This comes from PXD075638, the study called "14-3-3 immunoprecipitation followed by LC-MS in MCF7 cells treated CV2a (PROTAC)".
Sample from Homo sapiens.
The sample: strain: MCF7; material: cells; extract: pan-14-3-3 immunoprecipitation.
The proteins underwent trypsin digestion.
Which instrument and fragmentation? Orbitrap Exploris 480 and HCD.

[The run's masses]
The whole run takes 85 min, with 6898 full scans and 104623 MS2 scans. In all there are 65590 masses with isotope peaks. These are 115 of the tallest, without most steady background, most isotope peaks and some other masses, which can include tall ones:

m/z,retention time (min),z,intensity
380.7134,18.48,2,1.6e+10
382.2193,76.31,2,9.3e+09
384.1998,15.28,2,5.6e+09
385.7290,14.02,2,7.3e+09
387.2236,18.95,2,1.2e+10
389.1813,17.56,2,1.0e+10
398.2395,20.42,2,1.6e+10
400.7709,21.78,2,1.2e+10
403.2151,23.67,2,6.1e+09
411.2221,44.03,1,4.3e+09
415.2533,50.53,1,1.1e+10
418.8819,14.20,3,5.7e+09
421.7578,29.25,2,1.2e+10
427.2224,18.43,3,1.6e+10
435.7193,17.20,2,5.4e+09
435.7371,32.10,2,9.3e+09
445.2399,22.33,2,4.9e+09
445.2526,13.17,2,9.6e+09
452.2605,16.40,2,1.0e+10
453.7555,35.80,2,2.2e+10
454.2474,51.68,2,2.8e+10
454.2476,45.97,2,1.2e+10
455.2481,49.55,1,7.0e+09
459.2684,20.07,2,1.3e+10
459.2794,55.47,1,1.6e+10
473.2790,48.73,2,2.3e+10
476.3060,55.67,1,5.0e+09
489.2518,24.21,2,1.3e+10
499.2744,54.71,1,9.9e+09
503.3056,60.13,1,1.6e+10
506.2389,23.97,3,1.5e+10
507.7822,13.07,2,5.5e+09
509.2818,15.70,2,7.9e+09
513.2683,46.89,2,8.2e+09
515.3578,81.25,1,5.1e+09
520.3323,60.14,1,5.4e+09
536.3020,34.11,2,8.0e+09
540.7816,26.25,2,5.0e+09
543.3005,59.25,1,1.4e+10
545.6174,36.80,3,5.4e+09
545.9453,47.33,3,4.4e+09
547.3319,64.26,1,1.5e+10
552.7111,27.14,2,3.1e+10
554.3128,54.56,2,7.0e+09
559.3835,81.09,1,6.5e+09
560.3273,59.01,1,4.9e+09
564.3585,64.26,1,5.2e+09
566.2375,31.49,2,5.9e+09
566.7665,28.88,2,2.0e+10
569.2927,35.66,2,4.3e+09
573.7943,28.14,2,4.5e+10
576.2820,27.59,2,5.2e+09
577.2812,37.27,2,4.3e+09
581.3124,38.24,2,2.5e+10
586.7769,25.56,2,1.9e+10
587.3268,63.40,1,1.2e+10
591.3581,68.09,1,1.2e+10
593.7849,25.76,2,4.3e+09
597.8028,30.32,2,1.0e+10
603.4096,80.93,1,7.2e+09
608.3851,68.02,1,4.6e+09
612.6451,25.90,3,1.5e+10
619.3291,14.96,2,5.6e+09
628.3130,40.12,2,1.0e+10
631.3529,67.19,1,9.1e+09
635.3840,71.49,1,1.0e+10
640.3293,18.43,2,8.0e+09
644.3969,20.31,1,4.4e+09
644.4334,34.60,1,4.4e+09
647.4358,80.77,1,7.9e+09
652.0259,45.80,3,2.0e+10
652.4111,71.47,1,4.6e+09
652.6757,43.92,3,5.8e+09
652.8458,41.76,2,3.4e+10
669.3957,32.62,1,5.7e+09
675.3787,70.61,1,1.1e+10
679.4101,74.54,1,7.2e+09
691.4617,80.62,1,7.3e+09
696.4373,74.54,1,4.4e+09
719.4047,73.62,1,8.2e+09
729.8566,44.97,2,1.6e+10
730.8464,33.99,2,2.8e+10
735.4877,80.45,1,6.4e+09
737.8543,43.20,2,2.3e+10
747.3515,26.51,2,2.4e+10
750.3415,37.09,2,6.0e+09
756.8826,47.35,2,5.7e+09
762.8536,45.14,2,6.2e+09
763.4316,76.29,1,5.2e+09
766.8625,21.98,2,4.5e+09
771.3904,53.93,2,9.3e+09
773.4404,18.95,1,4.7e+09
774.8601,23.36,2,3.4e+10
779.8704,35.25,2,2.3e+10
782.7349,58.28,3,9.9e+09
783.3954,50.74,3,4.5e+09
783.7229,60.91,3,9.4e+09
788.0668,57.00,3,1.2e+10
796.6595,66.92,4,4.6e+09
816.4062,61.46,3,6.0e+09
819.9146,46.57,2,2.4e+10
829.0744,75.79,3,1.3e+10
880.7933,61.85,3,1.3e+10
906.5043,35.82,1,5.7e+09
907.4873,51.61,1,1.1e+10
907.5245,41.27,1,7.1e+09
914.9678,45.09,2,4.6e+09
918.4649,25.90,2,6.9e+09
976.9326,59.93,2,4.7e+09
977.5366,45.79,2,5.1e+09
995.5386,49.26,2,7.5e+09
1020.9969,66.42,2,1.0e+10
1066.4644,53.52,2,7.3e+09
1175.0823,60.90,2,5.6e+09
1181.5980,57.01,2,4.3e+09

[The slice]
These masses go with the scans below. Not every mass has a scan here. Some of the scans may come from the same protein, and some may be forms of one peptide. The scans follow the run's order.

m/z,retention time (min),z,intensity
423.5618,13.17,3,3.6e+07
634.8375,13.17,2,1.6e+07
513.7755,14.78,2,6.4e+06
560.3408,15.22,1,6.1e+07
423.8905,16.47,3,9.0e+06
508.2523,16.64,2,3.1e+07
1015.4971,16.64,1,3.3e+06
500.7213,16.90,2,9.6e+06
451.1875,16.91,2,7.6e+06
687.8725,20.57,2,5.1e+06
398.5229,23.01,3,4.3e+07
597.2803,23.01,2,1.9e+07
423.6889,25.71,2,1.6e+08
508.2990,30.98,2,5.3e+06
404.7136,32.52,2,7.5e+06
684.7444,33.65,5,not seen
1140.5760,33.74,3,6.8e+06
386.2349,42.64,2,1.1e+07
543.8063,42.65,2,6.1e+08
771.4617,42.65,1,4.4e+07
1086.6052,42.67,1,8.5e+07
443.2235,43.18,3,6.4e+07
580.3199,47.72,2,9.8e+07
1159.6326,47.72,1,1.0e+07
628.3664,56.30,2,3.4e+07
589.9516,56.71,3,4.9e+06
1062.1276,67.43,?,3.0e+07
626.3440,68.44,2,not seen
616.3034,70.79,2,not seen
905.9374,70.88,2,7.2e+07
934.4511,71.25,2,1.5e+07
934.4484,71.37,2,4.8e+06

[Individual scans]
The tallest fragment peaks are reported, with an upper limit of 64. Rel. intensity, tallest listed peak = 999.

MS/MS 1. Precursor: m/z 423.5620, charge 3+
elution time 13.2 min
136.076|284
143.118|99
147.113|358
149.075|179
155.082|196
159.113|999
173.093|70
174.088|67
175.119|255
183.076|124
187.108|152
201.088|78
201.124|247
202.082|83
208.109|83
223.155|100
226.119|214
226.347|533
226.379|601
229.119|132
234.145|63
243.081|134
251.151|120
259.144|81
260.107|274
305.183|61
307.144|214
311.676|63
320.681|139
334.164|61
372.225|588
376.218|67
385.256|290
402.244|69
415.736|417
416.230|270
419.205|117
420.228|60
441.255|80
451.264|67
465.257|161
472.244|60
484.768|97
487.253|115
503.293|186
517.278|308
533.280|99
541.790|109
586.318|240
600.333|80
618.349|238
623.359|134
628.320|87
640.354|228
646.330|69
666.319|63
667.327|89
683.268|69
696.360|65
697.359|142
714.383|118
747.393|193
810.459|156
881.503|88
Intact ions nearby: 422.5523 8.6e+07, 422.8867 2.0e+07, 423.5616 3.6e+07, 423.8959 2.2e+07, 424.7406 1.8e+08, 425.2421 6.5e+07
Sequences that fit:
  SVNSAGLHTVQR (99%)
Ions assigned:
159.113	a2
175.119	y1
187.108	b2
311.676	y5-H2O^2
320.681	y5^2
402.244	y3
441.255	y8^2
451.264	LHTV internal
484.768	y9^2
503.293	y4
533.280	y10-NH3^2
541.790	y10^2
640.354	y5
810.459	y7
881.503	y8

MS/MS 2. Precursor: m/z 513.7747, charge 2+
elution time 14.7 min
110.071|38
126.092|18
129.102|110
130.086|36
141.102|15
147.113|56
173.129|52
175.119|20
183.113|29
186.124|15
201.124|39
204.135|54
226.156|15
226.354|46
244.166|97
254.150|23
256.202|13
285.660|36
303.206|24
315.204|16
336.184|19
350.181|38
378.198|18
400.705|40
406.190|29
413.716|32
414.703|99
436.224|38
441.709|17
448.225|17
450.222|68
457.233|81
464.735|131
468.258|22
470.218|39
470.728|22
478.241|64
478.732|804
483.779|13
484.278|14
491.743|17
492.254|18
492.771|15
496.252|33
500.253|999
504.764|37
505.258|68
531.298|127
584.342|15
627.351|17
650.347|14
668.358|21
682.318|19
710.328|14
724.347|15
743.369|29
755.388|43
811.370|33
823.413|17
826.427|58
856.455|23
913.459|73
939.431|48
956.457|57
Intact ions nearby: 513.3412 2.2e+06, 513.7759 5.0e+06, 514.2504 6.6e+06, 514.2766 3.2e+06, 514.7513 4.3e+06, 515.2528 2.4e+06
Sequences that fit:
  LSASHPMVGK (99%)
Ions assigned:
110.071	immonium H
129.102	y1-H2O
130.086	y1-NH3
147.113	y1
173.129	a2
183.113	b2-H2O
186.124	y2-H2O
201.124	b2
204.135	y2
244.166	a3
254.150	b3-H2O
303.206	y3
378.198	y7^2
413.716	y8^2
448.225	y9-H2O^2
457.233	y9^2
468.258	a5
478.241	b5-H2O
496.252	b5
505.258	prec-NH3^2
531.298	y5
668.358	y6
724.347	b7
755.388	y7
823.413	b8
826.427	y8
913.459	y9

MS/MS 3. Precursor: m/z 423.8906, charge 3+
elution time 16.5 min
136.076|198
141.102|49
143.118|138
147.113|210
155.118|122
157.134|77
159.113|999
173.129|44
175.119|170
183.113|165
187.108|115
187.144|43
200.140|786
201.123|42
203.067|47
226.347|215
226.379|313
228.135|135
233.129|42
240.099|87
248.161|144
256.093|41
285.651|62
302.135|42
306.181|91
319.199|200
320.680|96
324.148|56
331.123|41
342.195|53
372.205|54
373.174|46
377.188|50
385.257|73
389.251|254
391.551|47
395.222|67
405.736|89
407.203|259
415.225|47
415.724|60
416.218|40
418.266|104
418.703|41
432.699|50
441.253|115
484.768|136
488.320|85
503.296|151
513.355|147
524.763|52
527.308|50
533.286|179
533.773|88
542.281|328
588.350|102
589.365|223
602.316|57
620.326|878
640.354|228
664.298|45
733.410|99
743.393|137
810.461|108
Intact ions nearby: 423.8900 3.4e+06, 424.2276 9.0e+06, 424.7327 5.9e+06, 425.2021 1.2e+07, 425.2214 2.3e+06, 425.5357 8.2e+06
Compared with scan 1, this peptide measures about 0.99 Da heavier. Recurring here: that scan's b2, y1, y4, y5, y5^2, y7, y8^2 and y9^2. Moved by the same mass, divided by the ion's charge: that scan's y10^2 to 542.281.
Sequences that fit:
  SVN(deam)SAGLHTVQR (99%)
Ions assigned:
159.113	a2
175.119	y1
187.108	b2
302.135	b3
320.680	y5^2
331.123	N(deam)SAG internal
373.174	VN(deam)SA internal
405.736	y7^2
441.253	y8^2
484.768	y9^2
503.296	y4
533.773	y10-NH3^2
542.281	y10^2
640.354	y5
810.461	y7

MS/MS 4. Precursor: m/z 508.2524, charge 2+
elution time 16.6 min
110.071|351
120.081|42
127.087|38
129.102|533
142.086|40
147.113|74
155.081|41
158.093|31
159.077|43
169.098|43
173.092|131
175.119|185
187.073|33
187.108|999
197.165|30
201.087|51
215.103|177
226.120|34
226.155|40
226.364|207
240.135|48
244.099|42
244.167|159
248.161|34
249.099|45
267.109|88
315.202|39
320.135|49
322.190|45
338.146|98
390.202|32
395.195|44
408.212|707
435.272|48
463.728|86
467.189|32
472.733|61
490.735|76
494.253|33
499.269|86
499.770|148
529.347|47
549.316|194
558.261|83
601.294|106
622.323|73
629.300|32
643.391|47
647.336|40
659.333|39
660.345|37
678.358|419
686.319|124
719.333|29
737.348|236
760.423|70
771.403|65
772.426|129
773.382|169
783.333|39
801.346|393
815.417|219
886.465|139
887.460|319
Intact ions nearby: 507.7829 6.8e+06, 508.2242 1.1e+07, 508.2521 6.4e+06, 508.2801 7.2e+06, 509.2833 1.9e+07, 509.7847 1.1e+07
Sequences that fit:
  AEHENLFR (99%)
Ions assigned:
110.071	immonium H
120.081	immonium F
158.093	y1-NH3
173.092	a2
175.119	y1
201.087	b2
320.135	b3-H2O
322.190	y2
338.146	b3
408.212	y6^2
435.272	y3
463.728	y7-H2O^2
467.189	b4
472.733	y7^2
549.316	y4
660.345	y5-H2O
678.358	y5
815.417	y6
Probably mixed in: DVDGAYM(ox)TK, 2+, precursor 508.22. Ions: y1 147.113, b2 215.103, y2 248.161, y3 395.195, y4 558.261, y5 629.300, y6 686.319, y7 801.346

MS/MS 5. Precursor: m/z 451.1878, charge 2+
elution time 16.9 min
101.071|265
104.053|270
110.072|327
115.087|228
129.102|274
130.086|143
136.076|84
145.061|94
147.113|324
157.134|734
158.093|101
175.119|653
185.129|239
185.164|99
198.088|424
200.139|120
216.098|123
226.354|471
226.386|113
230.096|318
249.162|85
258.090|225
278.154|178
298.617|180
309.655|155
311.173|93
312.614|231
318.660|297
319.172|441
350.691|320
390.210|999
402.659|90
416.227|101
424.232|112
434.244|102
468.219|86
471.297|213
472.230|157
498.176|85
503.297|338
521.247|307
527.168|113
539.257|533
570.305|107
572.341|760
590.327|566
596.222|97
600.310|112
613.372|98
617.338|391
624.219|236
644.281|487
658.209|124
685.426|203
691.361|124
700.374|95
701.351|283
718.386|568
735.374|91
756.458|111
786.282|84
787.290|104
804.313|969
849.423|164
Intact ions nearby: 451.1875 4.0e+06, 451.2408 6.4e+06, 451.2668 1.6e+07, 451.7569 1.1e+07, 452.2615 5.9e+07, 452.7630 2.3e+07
Sequences that fit:
  PC(cam)GDGHMK (98%)
Ions assigned:
104.053	immonium M
110.072	immonium H
129.102	y1-H2O
130.086	y1-NH3
147.113	y1
230.096	a2
258.090	b2
278.154	y2
312.614	b6^2
402.659	y7^2
472.230	y4
596.222	a6
624.219	b6
644.281	y6
787.290	y7-NH3
804.313	y7

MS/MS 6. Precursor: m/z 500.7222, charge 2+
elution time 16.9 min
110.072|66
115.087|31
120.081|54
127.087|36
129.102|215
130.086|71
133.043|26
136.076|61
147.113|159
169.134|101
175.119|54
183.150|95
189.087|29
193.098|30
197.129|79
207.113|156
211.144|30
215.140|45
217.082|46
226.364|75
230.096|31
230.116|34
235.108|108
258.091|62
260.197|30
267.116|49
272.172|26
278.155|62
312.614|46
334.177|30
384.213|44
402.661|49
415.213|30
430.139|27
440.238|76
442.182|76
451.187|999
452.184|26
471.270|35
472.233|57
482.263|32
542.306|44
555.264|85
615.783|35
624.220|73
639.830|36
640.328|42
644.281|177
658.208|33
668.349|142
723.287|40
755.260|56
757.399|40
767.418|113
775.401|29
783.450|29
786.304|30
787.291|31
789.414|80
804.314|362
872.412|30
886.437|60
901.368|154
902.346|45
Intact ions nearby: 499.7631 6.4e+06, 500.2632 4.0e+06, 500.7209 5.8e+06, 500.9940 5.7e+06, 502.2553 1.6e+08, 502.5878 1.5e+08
Against scan 5, this peptide measures about 99.07 Da heavier. The two peak together, so the shorter may have broken off the longer in the ion source. Shared peaks include that scan's y1, y2, y4, y6, y7 and y7^2. Moved by the same mass: scan 5's b6 to 723.287 (b7 here).
Sequences that fit:
  VPC(cam)GDGHMK (99%)
Ions assigned:
110.072	immonium H
129.102	y1-H2O
130.086	y1-NH3
133.043	immonium C(cam)
147.113	y1
169.134	a2
197.129	b2
230.096	PC(cam)-CO internal
258.091	PC(cam) internal
278.155	y2
402.661	y7^2
415.213	y3
430.139	PC(cam)GD internal
442.182	y8-H2O^2
451.187	y8^2
472.233	y4
624.220	PC(cam)GDGH internal
644.281	y6
723.287	b7
786.304	y7-H2O
787.291	y7-NH3
804.314	y7
901.368	y8

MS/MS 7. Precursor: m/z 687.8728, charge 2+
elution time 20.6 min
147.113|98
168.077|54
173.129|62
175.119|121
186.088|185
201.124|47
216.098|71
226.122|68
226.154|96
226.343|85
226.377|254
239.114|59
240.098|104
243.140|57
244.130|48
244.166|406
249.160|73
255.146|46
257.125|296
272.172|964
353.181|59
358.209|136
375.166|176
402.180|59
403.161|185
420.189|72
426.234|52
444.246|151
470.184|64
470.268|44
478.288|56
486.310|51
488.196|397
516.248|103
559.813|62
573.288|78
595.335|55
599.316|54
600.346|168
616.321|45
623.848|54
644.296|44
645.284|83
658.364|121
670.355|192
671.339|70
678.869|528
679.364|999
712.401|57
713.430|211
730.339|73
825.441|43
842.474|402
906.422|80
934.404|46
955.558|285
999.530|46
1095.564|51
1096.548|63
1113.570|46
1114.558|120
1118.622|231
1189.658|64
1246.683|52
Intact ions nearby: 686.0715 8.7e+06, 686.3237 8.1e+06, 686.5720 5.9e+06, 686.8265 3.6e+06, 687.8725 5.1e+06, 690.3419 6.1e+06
Sequences that fit:
  QGAYLEINKNPK (99%)
Ions assigned:
147.113	y1
168.077	b2-H2O
186.088	b2
226.154	y2-H2O
239.114	b3-H2O
240.098	b3-NH3
244.166	y2
257.125	b3
358.209	y3
402.180	b4-H2O
403.161	b4-NH3
420.189	b4
478.288	y8^2
486.310	y4
516.248	b5-NH3
559.813	y9^2
595.335	y10^2
600.346	y5
623.848	y11^2
645.284	b6-NH3
678.869	prec-H2O^2
679.364	prec-NH3^2
713.430	y6
825.441	y7-NH3
842.474	y7
955.558	y8
999.530	b9-H2O
1113.570	b10-H2O
1114.558	b10-NH3
1118.622	y9
1189.658	y10
1246.683	y11

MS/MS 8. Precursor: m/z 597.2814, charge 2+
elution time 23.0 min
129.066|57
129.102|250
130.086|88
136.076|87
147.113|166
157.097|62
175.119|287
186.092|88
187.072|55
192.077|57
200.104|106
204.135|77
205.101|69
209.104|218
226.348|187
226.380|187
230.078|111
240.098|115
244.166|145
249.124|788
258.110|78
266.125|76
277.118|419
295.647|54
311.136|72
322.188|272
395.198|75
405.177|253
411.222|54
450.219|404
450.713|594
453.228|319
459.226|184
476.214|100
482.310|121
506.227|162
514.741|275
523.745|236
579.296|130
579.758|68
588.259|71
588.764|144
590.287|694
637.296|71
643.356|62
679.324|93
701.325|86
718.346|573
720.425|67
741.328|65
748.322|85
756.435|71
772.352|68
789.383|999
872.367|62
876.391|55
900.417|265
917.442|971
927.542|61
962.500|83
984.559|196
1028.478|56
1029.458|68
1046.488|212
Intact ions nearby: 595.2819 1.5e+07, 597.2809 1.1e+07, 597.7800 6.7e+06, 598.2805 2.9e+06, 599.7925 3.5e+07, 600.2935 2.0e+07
Sequences that fit:
  FEQAQHMFR (99%)
Ions assigned:
175.119	y1
200.104	QA internal
240.098	EQ-H2O internal
249.124	a2
258.110	EQ internal
266.125	QH internal
277.118	b2
295.647	y4^2
322.188	y2
395.198	y6^2
405.177	b3
450.713	y7-NH3^2
453.228	y3
459.226	y7^2
476.214	b4
514.741	y8-H2O^2
523.745	y8^2
588.764	prec-NH3^2
590.287	y4
701.325	y5-NH3
718.346	y5
741.328	b6
772.352	y6-NH3
789.383	y6
872.367	b7
900.417	y7-NH3
917.442	y7
1028.478	y8-H2O
1029.458	y8-NH3
1046.488	y8

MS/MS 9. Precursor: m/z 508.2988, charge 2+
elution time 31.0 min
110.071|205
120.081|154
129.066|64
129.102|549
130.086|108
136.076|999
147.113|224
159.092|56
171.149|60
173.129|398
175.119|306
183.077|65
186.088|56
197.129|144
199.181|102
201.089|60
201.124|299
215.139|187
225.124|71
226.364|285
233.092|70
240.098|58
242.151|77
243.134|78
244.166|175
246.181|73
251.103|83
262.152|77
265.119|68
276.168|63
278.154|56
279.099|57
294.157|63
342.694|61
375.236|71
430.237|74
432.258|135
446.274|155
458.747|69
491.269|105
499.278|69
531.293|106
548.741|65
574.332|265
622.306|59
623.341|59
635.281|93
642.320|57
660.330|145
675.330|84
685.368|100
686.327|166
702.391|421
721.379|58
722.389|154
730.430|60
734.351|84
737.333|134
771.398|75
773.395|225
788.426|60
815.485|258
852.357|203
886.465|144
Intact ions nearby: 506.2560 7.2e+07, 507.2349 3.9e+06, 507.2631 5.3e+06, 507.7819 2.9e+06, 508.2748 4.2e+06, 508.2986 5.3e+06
Sequences that fit:
  SLIQQAVTR (99%)
Ions assigned:
173.129	a2
175.119	y1
201.124	b2
276.168	y2
342.694	y6-H2O^2
375.236	y3
446.274	y4
574.332	y5
685.368	y6-NH3
702.391	y6

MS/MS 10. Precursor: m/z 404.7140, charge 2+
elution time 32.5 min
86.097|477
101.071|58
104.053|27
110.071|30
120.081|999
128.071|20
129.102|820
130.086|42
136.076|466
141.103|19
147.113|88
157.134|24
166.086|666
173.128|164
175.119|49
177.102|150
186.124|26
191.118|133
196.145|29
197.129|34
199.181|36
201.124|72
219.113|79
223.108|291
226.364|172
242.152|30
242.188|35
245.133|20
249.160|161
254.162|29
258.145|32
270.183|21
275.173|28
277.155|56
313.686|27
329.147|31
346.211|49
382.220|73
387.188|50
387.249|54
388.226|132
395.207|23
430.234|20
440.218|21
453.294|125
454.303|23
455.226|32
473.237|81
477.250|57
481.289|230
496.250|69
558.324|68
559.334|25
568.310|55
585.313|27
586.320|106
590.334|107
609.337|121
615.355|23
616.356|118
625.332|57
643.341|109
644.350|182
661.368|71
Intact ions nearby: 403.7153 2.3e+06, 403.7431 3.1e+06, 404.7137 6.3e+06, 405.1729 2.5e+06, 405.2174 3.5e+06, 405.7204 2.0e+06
Sequences that fit:
  KGTEGLGF (90%)
Ions assigned:
86.097	immonium L/I
120.081	immonium F
166.086	y1
186.124	b2
223.108	y2
455.226	b5-H2O
473.237	b5
558.324	a6
568.310	b6-H2O
586.320	b6
625.332	b7-H2O
643.341	b7

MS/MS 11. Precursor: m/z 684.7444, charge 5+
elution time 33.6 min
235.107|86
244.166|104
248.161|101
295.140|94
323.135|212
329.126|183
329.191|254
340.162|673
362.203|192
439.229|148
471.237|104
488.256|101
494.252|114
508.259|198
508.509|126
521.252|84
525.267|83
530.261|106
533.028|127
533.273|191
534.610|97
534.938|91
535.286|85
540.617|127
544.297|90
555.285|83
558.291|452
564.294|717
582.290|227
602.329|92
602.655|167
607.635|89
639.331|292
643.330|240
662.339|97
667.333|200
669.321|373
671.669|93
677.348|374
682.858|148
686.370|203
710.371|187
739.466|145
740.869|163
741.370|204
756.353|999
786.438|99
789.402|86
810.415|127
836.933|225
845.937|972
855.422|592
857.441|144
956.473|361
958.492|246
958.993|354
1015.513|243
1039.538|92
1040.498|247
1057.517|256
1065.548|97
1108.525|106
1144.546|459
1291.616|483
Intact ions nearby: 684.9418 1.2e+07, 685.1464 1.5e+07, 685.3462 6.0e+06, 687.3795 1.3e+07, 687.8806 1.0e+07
Sequences that fit:
  LPHSAHPSGKPPSAPASAPQNVFSTTVSSGYNTK (99%)
Ions assigned:
235.107	FS internal
248.161	y2
340.162	PQN internal
362.203	y3
439.229	PQNV internal
525.267	y4
540.617	b17^3
564.294	b18^3
582.290	y5
639.331	b20^3
643.330	b6
669.321	y6
677.348	b21^3
682.858	b14^2
710.371	b22^3
756.353	y7
810.415	b17^2
836.933	b18-H2O^2
845.937	b18^2
855.422	y8
956.473	y9
958.492	b20^2
958.993	b20^2 M+1
1015.513	b21^2
1040.498	y10-NH3
1057.517	y10
1144.546	y11
1291.616	y12

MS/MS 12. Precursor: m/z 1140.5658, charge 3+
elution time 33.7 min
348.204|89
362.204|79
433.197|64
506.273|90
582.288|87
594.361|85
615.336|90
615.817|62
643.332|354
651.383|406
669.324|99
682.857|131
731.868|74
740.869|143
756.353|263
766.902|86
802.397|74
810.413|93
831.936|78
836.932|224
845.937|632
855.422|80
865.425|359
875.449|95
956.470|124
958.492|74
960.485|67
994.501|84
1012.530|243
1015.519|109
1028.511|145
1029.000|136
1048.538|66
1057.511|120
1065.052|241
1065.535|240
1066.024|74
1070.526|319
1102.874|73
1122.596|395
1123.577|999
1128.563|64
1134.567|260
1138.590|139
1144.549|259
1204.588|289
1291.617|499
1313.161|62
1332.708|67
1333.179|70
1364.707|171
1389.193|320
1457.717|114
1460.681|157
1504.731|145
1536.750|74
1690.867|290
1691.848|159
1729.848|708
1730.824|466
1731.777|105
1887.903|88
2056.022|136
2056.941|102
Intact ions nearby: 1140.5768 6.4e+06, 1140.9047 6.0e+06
Same neutral mass as scan 11, at another charge and at about the same time. Recurring here: scan 11's y5, y6, y7, y8, y9, y10, y11 and y12.
Sequences that fit:
  LPHSAHPSGKPPSAPASAPQNVFSTTVSSGYNTK (90%)
Ions assigned:
348.204	b3
362.204	y3
433.197	HSAH internal
506.273	b5
582.288	y5
615.336	a6
643.332	b6
669.324	y6
682.857	b14^2
756.353	y7
766.902	b16^2
810.413	b17^2
836.932	b18-H2O^2
845.937	b18^2
855.422	y8
865.425	y16^2
956.470	y9
958.492	b20^2
1012.530	b10
1015.519	b21^2
1028.511	y20^2
1057.511	y10
1065.052	b22^2
1070.526	y32^3
1102.874	y33^3
1134.567	prec-H2O^3
1138.590	b23^2
1144.549	y11
1204.588	y24^2
1291.617	y12
1364.707	b14
1389.193	y28^2
1457.717	y29^2
1504.731	y14
1536.750	y31^2
1690.867	b18
1729.848	y16
1887.903	y18

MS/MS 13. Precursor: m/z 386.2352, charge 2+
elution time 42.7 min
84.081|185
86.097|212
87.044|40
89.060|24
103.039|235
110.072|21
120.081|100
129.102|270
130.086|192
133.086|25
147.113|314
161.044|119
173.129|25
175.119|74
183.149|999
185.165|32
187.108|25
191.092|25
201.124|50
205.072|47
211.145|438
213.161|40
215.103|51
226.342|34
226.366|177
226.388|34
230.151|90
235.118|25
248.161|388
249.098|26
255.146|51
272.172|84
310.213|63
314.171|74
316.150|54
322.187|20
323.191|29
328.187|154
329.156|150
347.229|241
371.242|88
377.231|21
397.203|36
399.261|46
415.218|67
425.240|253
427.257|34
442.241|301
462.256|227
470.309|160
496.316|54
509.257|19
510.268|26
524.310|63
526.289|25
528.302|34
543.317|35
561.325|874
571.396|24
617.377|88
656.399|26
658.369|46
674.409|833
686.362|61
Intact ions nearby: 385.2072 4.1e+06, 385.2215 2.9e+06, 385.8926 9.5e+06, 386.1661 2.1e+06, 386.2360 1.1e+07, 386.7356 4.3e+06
Sequences that fit:
  PLVDVTK (99%)
Ions assigned:
84.081	immonium K-NH3
86.097	immonium L/I
129.102	y1-H2O
130.086	y1-NH3
147.113	y1
173.129	VT-CO internal
183.149	a2
185.165	LV-CO internal
187.108	VD-CO internal
201.124	VT internal
211.145	b2
213.161	LV internal
215.103	VD internal
230.151	y2-H2O
248.161	y2
310.213	b3
314.171	VDV internal
316.150	DVT internal
328.187	LVD internal
347.229	y3
377.231	prec-H2O^2
415.218	VDVT internal
425.240	b4
427.257	LVDV internal
462.256	y4
496.316	a5
524.310	b5
543.317	y5-H2O
561.325	y5
656.399	y6-H2O
674.409	y6

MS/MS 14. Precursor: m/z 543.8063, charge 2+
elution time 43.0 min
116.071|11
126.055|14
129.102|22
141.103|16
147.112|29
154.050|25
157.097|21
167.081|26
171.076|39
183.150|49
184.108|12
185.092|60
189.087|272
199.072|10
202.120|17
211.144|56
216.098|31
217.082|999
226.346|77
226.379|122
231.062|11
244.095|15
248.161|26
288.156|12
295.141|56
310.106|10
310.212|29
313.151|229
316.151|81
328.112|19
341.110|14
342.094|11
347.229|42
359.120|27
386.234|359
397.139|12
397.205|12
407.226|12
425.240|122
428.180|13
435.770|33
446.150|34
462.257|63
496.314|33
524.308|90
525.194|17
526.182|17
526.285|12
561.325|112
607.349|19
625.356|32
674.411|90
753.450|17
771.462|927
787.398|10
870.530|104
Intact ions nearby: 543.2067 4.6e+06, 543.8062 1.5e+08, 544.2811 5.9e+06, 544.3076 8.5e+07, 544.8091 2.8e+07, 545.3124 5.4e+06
Relative to scan 13, the neutral mass is about 315.14 Da heavier. The two peak together, so the shorter may have broken off the longer in the ion source. Shared peaks include scan 13's y1, y2, y3, y4, y5 and y6. Moved by the same mass: scan 13's b2 to 526.285 (b5 here), b3 to 625.356 (b6 here).
Sequences that fit:
  SEVPLVDVTK (99%)
Ions assigned:
129.102	y1-H2O
147.112	y1
183.150	PL-CO internal
189.087	a2
199.072	b2-H2O
211.144	PL internal
217.082	b2
248.161	y2
288.156	a3
310.212	VPL internal
316.151	b3
347.229	y3
386.234	y7^2
425.240	PLVD internal
435.770	y8^2
462.257	y4
524.308	PLVDV internal
526.285	b5
561.325	y5
607.349	b6-H2O
625.356	b6
674.411	y6
753.450	y7-H2O
771.462	y7
870.530	y8

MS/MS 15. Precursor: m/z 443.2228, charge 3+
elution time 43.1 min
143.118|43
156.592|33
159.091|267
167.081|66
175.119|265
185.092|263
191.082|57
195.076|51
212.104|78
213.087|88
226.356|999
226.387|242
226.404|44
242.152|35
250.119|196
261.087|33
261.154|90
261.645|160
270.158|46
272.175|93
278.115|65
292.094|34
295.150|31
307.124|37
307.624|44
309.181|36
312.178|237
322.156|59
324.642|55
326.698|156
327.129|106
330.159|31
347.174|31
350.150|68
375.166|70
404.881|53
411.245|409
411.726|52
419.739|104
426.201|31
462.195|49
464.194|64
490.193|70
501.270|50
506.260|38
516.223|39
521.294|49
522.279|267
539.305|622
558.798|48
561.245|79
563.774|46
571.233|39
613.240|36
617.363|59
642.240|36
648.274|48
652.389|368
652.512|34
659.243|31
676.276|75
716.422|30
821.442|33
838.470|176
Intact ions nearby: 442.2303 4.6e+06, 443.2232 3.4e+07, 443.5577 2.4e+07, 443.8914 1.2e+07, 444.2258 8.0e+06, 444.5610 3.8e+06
Sequences that fit:
  DPNYWIQVHR (99%)
Ions assigned:
156.592	y2^2
159.091	immonium W
175.119	y1
185.092	a2
195.076	b2-H2O
212.104	PN internal
213.087	b2
242.152	IQ internal
250.119	NY-CO internal
261.645	y4-NH3^2
270.158	y4^2
278.115	NY internal
295.150	y2-NH3
312.178	y2
322.156	YW-CO internal
326.698	y5^2
327.129	b3
350.150	YW internal
375.166	PNY internal
404.881	y9^3
411.245	y3
419.739	y6^2
462.195	a4
464.194	NYW internal
490.193	b4
501.270	y7^2
521.294	y4-H2O
522.279	y4-NH3
539.305	y4
561.245	PNYW internal
648.274	a5
652.389	y5
659.243	b5-NH3
676.276	b5
821.442	y6-NH3
838.470	y6

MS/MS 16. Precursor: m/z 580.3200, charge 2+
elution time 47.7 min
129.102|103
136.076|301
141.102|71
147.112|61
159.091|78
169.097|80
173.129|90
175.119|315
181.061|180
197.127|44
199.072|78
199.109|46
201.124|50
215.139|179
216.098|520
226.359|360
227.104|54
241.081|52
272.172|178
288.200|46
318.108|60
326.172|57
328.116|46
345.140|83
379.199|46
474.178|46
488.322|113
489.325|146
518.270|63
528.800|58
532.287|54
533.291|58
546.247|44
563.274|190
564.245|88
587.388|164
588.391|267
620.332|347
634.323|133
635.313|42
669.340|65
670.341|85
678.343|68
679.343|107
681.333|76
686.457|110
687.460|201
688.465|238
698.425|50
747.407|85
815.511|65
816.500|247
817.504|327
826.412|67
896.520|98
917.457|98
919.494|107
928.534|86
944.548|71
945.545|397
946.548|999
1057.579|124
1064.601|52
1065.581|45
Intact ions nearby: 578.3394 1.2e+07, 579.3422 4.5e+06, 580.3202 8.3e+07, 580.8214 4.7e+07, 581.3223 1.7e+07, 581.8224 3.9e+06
Sequences that fit:
  SQEEVVSLLR (99%)
Ions assigned:
175.119	y1
199.072	b2-NH3
216.098	b2
288.200	y2
328.116	b3-NH3
345.140	b3
474.178	b4
488.322	y4
587.388	y5
686.457	y6
815.511	y7
944.548	y8

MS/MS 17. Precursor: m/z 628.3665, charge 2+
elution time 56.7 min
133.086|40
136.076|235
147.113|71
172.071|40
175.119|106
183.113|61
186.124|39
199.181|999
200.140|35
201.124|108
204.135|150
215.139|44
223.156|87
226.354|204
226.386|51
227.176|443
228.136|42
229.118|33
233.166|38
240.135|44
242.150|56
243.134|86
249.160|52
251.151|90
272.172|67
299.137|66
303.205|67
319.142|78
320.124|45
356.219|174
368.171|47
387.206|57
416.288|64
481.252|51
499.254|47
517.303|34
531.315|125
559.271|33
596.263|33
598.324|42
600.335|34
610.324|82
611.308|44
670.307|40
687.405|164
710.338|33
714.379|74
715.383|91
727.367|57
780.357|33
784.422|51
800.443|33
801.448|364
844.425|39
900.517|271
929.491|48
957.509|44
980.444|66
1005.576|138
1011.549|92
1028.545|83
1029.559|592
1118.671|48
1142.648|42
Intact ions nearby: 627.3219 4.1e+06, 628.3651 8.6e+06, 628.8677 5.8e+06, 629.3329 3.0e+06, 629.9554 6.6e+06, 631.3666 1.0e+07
Sequences that fit:
  LIEVNGVDLVGK (99%)
Ions assigned:
147.113	y1
172.071	NG internal
186.124	y2-H2O
199.181	a2
201.124	EV-CO internal
204.135	y2
215.139	IE-CO internal
227.176	b2
229.118	EV internal
243.134	IE internal
303.205	y3
356.219	b3
416.288	y4
531.315	y5
687.405	y7
784.422	y8-NH3
801.448	y8
900.517	y9
1011.549	y10-H2O
1029.559	y10
1142.648	y11

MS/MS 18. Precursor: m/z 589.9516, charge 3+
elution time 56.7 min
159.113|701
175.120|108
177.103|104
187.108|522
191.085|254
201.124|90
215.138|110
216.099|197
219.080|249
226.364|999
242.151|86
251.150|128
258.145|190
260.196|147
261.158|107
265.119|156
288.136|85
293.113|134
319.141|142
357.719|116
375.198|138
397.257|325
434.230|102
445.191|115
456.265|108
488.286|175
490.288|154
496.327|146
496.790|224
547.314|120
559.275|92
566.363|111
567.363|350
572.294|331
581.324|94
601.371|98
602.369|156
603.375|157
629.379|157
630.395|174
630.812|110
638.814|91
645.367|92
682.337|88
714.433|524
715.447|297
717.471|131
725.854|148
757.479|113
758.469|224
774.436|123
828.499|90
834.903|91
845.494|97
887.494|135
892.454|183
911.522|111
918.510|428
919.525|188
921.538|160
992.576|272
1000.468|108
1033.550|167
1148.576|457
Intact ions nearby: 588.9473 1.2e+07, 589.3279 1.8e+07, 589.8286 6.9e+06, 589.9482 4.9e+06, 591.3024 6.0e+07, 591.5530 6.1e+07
Sequences that fit:
  VSMSSQN(deam)DGFFAVHLK (98%)
Ions assigned:
159.113	a2
187.108	b2
260.196	y2
357.719	y6^2
397.257	y3
496.327	y4
567.363	y5
638.814	y11^2
682.337	y12^2
714.433	y6
725.854	y13^2
1033.550	y9
1148.576	y10

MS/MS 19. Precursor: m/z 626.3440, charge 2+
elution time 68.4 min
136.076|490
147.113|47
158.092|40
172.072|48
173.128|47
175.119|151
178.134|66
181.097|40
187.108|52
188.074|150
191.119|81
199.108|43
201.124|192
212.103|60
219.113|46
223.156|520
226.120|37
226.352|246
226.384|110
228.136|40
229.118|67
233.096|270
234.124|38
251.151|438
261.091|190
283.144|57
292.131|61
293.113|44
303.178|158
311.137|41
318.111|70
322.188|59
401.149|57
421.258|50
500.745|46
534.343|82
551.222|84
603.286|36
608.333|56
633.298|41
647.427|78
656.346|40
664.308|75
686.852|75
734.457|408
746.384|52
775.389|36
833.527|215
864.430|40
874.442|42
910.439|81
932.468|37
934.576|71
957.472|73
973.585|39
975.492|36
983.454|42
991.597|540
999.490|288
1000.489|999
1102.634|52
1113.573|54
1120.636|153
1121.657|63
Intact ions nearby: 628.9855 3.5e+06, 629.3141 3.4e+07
Sequences that fit:
  MEGTVSLLVFR (99%)
Ions assigned:
158.092	y1-NH3
175.119	y1
233.096	a2
261.091	b2
318.111	b3
322.188	y2
401.149	b4-H2O
421.258	y3
534.343	y4
647.427	y5
734.457	y6
833.527	y7
934.576	y8
973.585	y9-H2O
991.597	y9
1102.634	y10-H2O
1120.636	y10

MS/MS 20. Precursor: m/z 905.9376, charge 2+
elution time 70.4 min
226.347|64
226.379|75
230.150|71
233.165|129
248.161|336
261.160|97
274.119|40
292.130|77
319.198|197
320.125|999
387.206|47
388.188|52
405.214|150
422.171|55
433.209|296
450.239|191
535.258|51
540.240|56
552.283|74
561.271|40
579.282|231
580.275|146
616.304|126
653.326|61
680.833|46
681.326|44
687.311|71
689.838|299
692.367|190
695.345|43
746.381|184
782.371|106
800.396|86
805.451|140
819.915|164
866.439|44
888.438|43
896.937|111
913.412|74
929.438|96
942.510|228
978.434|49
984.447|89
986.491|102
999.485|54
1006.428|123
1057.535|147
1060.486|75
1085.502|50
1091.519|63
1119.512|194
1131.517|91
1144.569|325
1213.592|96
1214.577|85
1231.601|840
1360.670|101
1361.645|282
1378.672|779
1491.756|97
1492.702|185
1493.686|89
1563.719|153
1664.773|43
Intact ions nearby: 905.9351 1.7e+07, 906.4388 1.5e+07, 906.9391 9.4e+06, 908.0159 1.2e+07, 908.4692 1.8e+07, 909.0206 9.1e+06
Sequences that fit:
  GDFLFSSDHLIEMATK (99%)
Ions assigned:
230.150	y2-H2O
233.165	FL-CO internal
248.161	y2
261.160	FL internal
292.130	a3
319.198	y3
320.125	b3
405.214	a4
433.209	b4
450.239	y4
552.283	a5
561.271	y5-H2O
579.282	y5
580.275	b5
616.304	y11^2
680.833	y12-H2O^2
681.326	b12^2
689.838	y12^2
692.367	y6
746.381	y13^2
805.451	y7
819.915	y14^2
896.937	prec-H2O^2
942.510	y8
978.434	a9
1006.428	b9
1057.535	y9
1091.519	a10
1119.512	b10
1144.569	y10
1213.592	y11-H2O
1214.577	b11-H2O
1231.601	y11
1360.670	y12-H2O
1361.645	b12
1378.672	y12
1491.756	y13
1563.719	b14
1664.773	b15

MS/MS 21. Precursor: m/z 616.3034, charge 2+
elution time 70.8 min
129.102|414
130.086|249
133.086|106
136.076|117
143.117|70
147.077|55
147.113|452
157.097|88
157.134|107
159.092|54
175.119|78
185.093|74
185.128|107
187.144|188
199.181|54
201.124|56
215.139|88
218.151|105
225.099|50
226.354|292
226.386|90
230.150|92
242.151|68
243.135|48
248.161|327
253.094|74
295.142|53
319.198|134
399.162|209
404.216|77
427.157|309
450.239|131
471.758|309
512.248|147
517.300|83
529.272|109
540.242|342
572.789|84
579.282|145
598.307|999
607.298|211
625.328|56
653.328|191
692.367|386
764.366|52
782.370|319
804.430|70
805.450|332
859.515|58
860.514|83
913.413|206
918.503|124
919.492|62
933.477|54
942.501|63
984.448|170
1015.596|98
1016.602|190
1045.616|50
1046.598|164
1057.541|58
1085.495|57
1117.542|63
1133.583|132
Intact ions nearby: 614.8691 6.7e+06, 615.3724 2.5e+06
Relative to scan 20, this peptide measures about 579.27 Da lighter. Recurring here: scan 20's y2, y3, y4, y5, y6, y7, y8 and y9. Moved by the same mass: scan 20's b9 to 427.157 (b4 here), b10 to 540.242 (b5 here), b12 to 782.370 (b7 here), b14 to 984.448 (b9 here), b15 to 1085.495 (b10 here).
Sequences that fit:
  SSDHLIEMATK (99%)
Ions assigned:
129.102	y1-H2O
130.086	y1-NH3
147.077	a2
147.113	y1
215.139	IE-CO internal
225.099	DH-CO internal
230.150	y2-H2O
243.135	IE internal
248.161	y2
253.094	DH internal
319.198	y3
399.162	a4
427.157	b4
450.239	y4
471.758	y8^2
512.248	a5
529.272	y9^2
540.242	b5
572.789	y10^2
579.282	y5
607.298	prec-H2O^2
625.328	a6
653.328	b6
692.367	y6
764.366	b7-H2O
782.370	b7
805.450	y7
913.413	b8
942.501	y8
984.448	b9
1057.541	y9
1085.495	b10

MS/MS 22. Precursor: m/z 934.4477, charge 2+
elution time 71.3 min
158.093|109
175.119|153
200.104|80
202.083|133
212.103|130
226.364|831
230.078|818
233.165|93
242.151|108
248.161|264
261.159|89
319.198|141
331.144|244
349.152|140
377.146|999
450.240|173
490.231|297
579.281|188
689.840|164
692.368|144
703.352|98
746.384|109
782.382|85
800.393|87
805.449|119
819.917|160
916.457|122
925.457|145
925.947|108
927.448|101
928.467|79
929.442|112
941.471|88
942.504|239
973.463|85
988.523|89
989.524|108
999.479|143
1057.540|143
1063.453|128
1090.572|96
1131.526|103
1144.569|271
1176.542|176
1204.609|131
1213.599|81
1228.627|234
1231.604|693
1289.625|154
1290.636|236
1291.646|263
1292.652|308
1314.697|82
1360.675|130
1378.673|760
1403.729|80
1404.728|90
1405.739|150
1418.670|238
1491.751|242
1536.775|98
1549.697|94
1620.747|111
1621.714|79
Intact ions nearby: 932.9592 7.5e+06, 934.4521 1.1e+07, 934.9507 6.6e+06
Compared with scan 20, the neutral mass is about 57.02 Da heavier. Shared peaks include that scan's y9, y10, y11, y12, y12^2, y13, y13^2 and y14^2. Moved by the same mass: that scan's b3 to 377.146, b4 to 490.231, b9 to 1063.453, b10 to 1176.542, b12 to 1418.670.
Sequences that fit:
  (cam)-GDFLFSSDHLIEMATK (70%)
  something else (30%)
Ions assigned:
202.083	a2
230.078	b2
233.165	FL-CO internal
248.161	y2
261.159	FL internal
319.198	y3
349.152	a3
377.146	b3
450.240	y4
490.231	b4
579.281	y5
689.840	y12^2
692.368	y6
746.384	y13^2
805.449	y7
819.917	y14^2
925.457	prec-H2O^2
925.947	prec-NH3^2
942.504	y8
1057.540	y9
1063.453	b9
1144.569	y10
1176.542	b10
1213.599	y11-H2O
1231.604	y11
1289.625	b11
1290.636	b11 M+1
1291.646	b11 M+2
1292.652	b11 M+3
1360.675	y12-H2O
1378.673	y12
1418.670	b12
1491.751	y13
1549.697	b13
1620.747	b14

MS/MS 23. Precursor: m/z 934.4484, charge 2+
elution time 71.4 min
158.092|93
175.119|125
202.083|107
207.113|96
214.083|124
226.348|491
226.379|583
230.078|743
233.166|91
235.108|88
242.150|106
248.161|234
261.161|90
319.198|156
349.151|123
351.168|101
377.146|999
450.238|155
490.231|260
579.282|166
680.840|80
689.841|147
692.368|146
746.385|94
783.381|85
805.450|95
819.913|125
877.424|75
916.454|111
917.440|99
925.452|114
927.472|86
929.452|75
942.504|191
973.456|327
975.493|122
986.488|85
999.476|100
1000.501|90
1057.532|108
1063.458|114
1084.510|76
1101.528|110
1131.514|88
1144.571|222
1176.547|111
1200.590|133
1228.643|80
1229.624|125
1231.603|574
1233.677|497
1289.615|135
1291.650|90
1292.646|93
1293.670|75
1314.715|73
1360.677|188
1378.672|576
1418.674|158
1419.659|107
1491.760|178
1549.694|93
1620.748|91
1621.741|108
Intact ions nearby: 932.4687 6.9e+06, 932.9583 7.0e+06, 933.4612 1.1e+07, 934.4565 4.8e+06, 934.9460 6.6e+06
Relative to scan 20, the neutral mass is about 57.02 Da heavier. The peaks in common include scan 20's y9, y10, y11, y12, y12^2, y13, y13^2 and y14^2. Shifted by that mass: that scan's b3 to 377.146, b4 to 490.231, b9 to 1063.458, b10 to 1176.547, b12 to 1418.674.
Sequences that fit:
  (cam)-GDFLFSSDHLIEMATK (80%)
  something else (20%)
Ions assigned:
202.083	a2
207.113	FS-CO internal
230.078	b2
233.166	FL-CO internal
235.108	FS internal
248.161	y2
261.161	FL internal
319.198	y3
349.151	a3
377.146	b3
450.238	y4
490.231	b4
579.282	y5
680.840	y12-H2O^2
689.841	y12^2
692.368	y6
746.385	y13^2
805.450	y7
819.913	y14^2
877.424	y15^2
925.452	prec-H2O^2
942.504	y8
1057.532	y9
1063.458	b9
1144.571	y10
1176.547	b10
1231.603	y11
1289.615	b11
1360.677	y12-H2O
1378.672	y12
1418.674	b12
1491.760	y13
1549.694	b13
1620.748	b14
1621.741	b14 M+1

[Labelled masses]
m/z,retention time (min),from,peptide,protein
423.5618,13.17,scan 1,SVNSAGLHTVQR,PARD3
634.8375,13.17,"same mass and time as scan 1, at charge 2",SVNSAGLHTVQR,PARD3
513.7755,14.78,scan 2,LSASHPMVGK,PARD3
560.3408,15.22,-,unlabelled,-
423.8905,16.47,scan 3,SVN(deam)SAGLHTVQR,PARD3
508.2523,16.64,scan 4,AEHENLFR,PARD3
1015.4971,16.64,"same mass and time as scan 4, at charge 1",AEHENLFR,PARD3
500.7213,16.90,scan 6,VPC(cam)GDGHMK,PARD3
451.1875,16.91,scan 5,PC(cam)GDGHMK,PARD3
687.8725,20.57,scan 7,QGAYLEINKNPK,MYO1B
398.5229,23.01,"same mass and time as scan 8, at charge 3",FEQAQHMFR,PARD3
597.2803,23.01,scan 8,FEQAQHMFR,PARD3
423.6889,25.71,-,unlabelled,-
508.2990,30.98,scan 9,SLIQQAVTR,PARD3
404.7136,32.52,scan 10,KGTEGLGF,PARD3
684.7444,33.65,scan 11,LPHSAHPSGKPPSAPASAPQNVFSTTVSSGYNTK,PARD3
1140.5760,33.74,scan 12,LPHSAHPSGKPPSAPASAPQNVFSTTVSSGYNTK,PARD3
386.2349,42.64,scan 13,PLVDVTK,MYO1B
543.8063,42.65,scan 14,SEVPLVDVTK,MYO1B
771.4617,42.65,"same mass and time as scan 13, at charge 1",PLVDVTK,MYO1B
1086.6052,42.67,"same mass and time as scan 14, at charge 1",SEVPLVDVTK,MYO1B
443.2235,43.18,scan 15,DPNYWIQVHR,PARD3
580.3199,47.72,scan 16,SQEEVVSLLR,PARD3
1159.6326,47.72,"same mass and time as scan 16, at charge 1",SQEEVVSLLR,PARD3
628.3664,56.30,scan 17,LIEVNGVDLVGK,PARD3
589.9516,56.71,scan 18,VSMSSQN(deam)DGFFAVHLK,MYO1B
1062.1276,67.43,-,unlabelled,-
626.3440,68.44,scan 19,MEGTVSLLVFR,PARD3
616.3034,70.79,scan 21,SSDHLIEMATK,MYO1B
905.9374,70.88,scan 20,GDFLFSSDHLIEMATK,MYO1B
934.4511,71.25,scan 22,(cam)-GDFLFSSDHLIEMATK (uncertain),"MYO1B, if the peptide is right"
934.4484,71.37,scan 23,(cam)-GDFLFSSDHLIEMATK (uncertain),"MYO1B, if the peptide is right"

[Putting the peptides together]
- Scans 1, 2, 3, 4, 5, 6, 8, 9, 10, 11, 12, 15, 16, 17 and 19: 13 peptides of Partitioning defective 3 homolog (PARD3, Q8TEW0). These scans cover residues 14-22, 25-33, 41-50, 222-231, 312-319, 337-345, 393-404, 421-454, 466-473, 511-532 and 536-546 of its 1356 residues.
- Scans 7, 13, 14, 18, 20 and 21: 6 peptides of Unconventional myosin-Ib (MYO1B, O43795). These scans cover residues 964-975, 1027-1052 and 1061-1076 of its 1136 residues. Scans 22 and 23 may belong here too.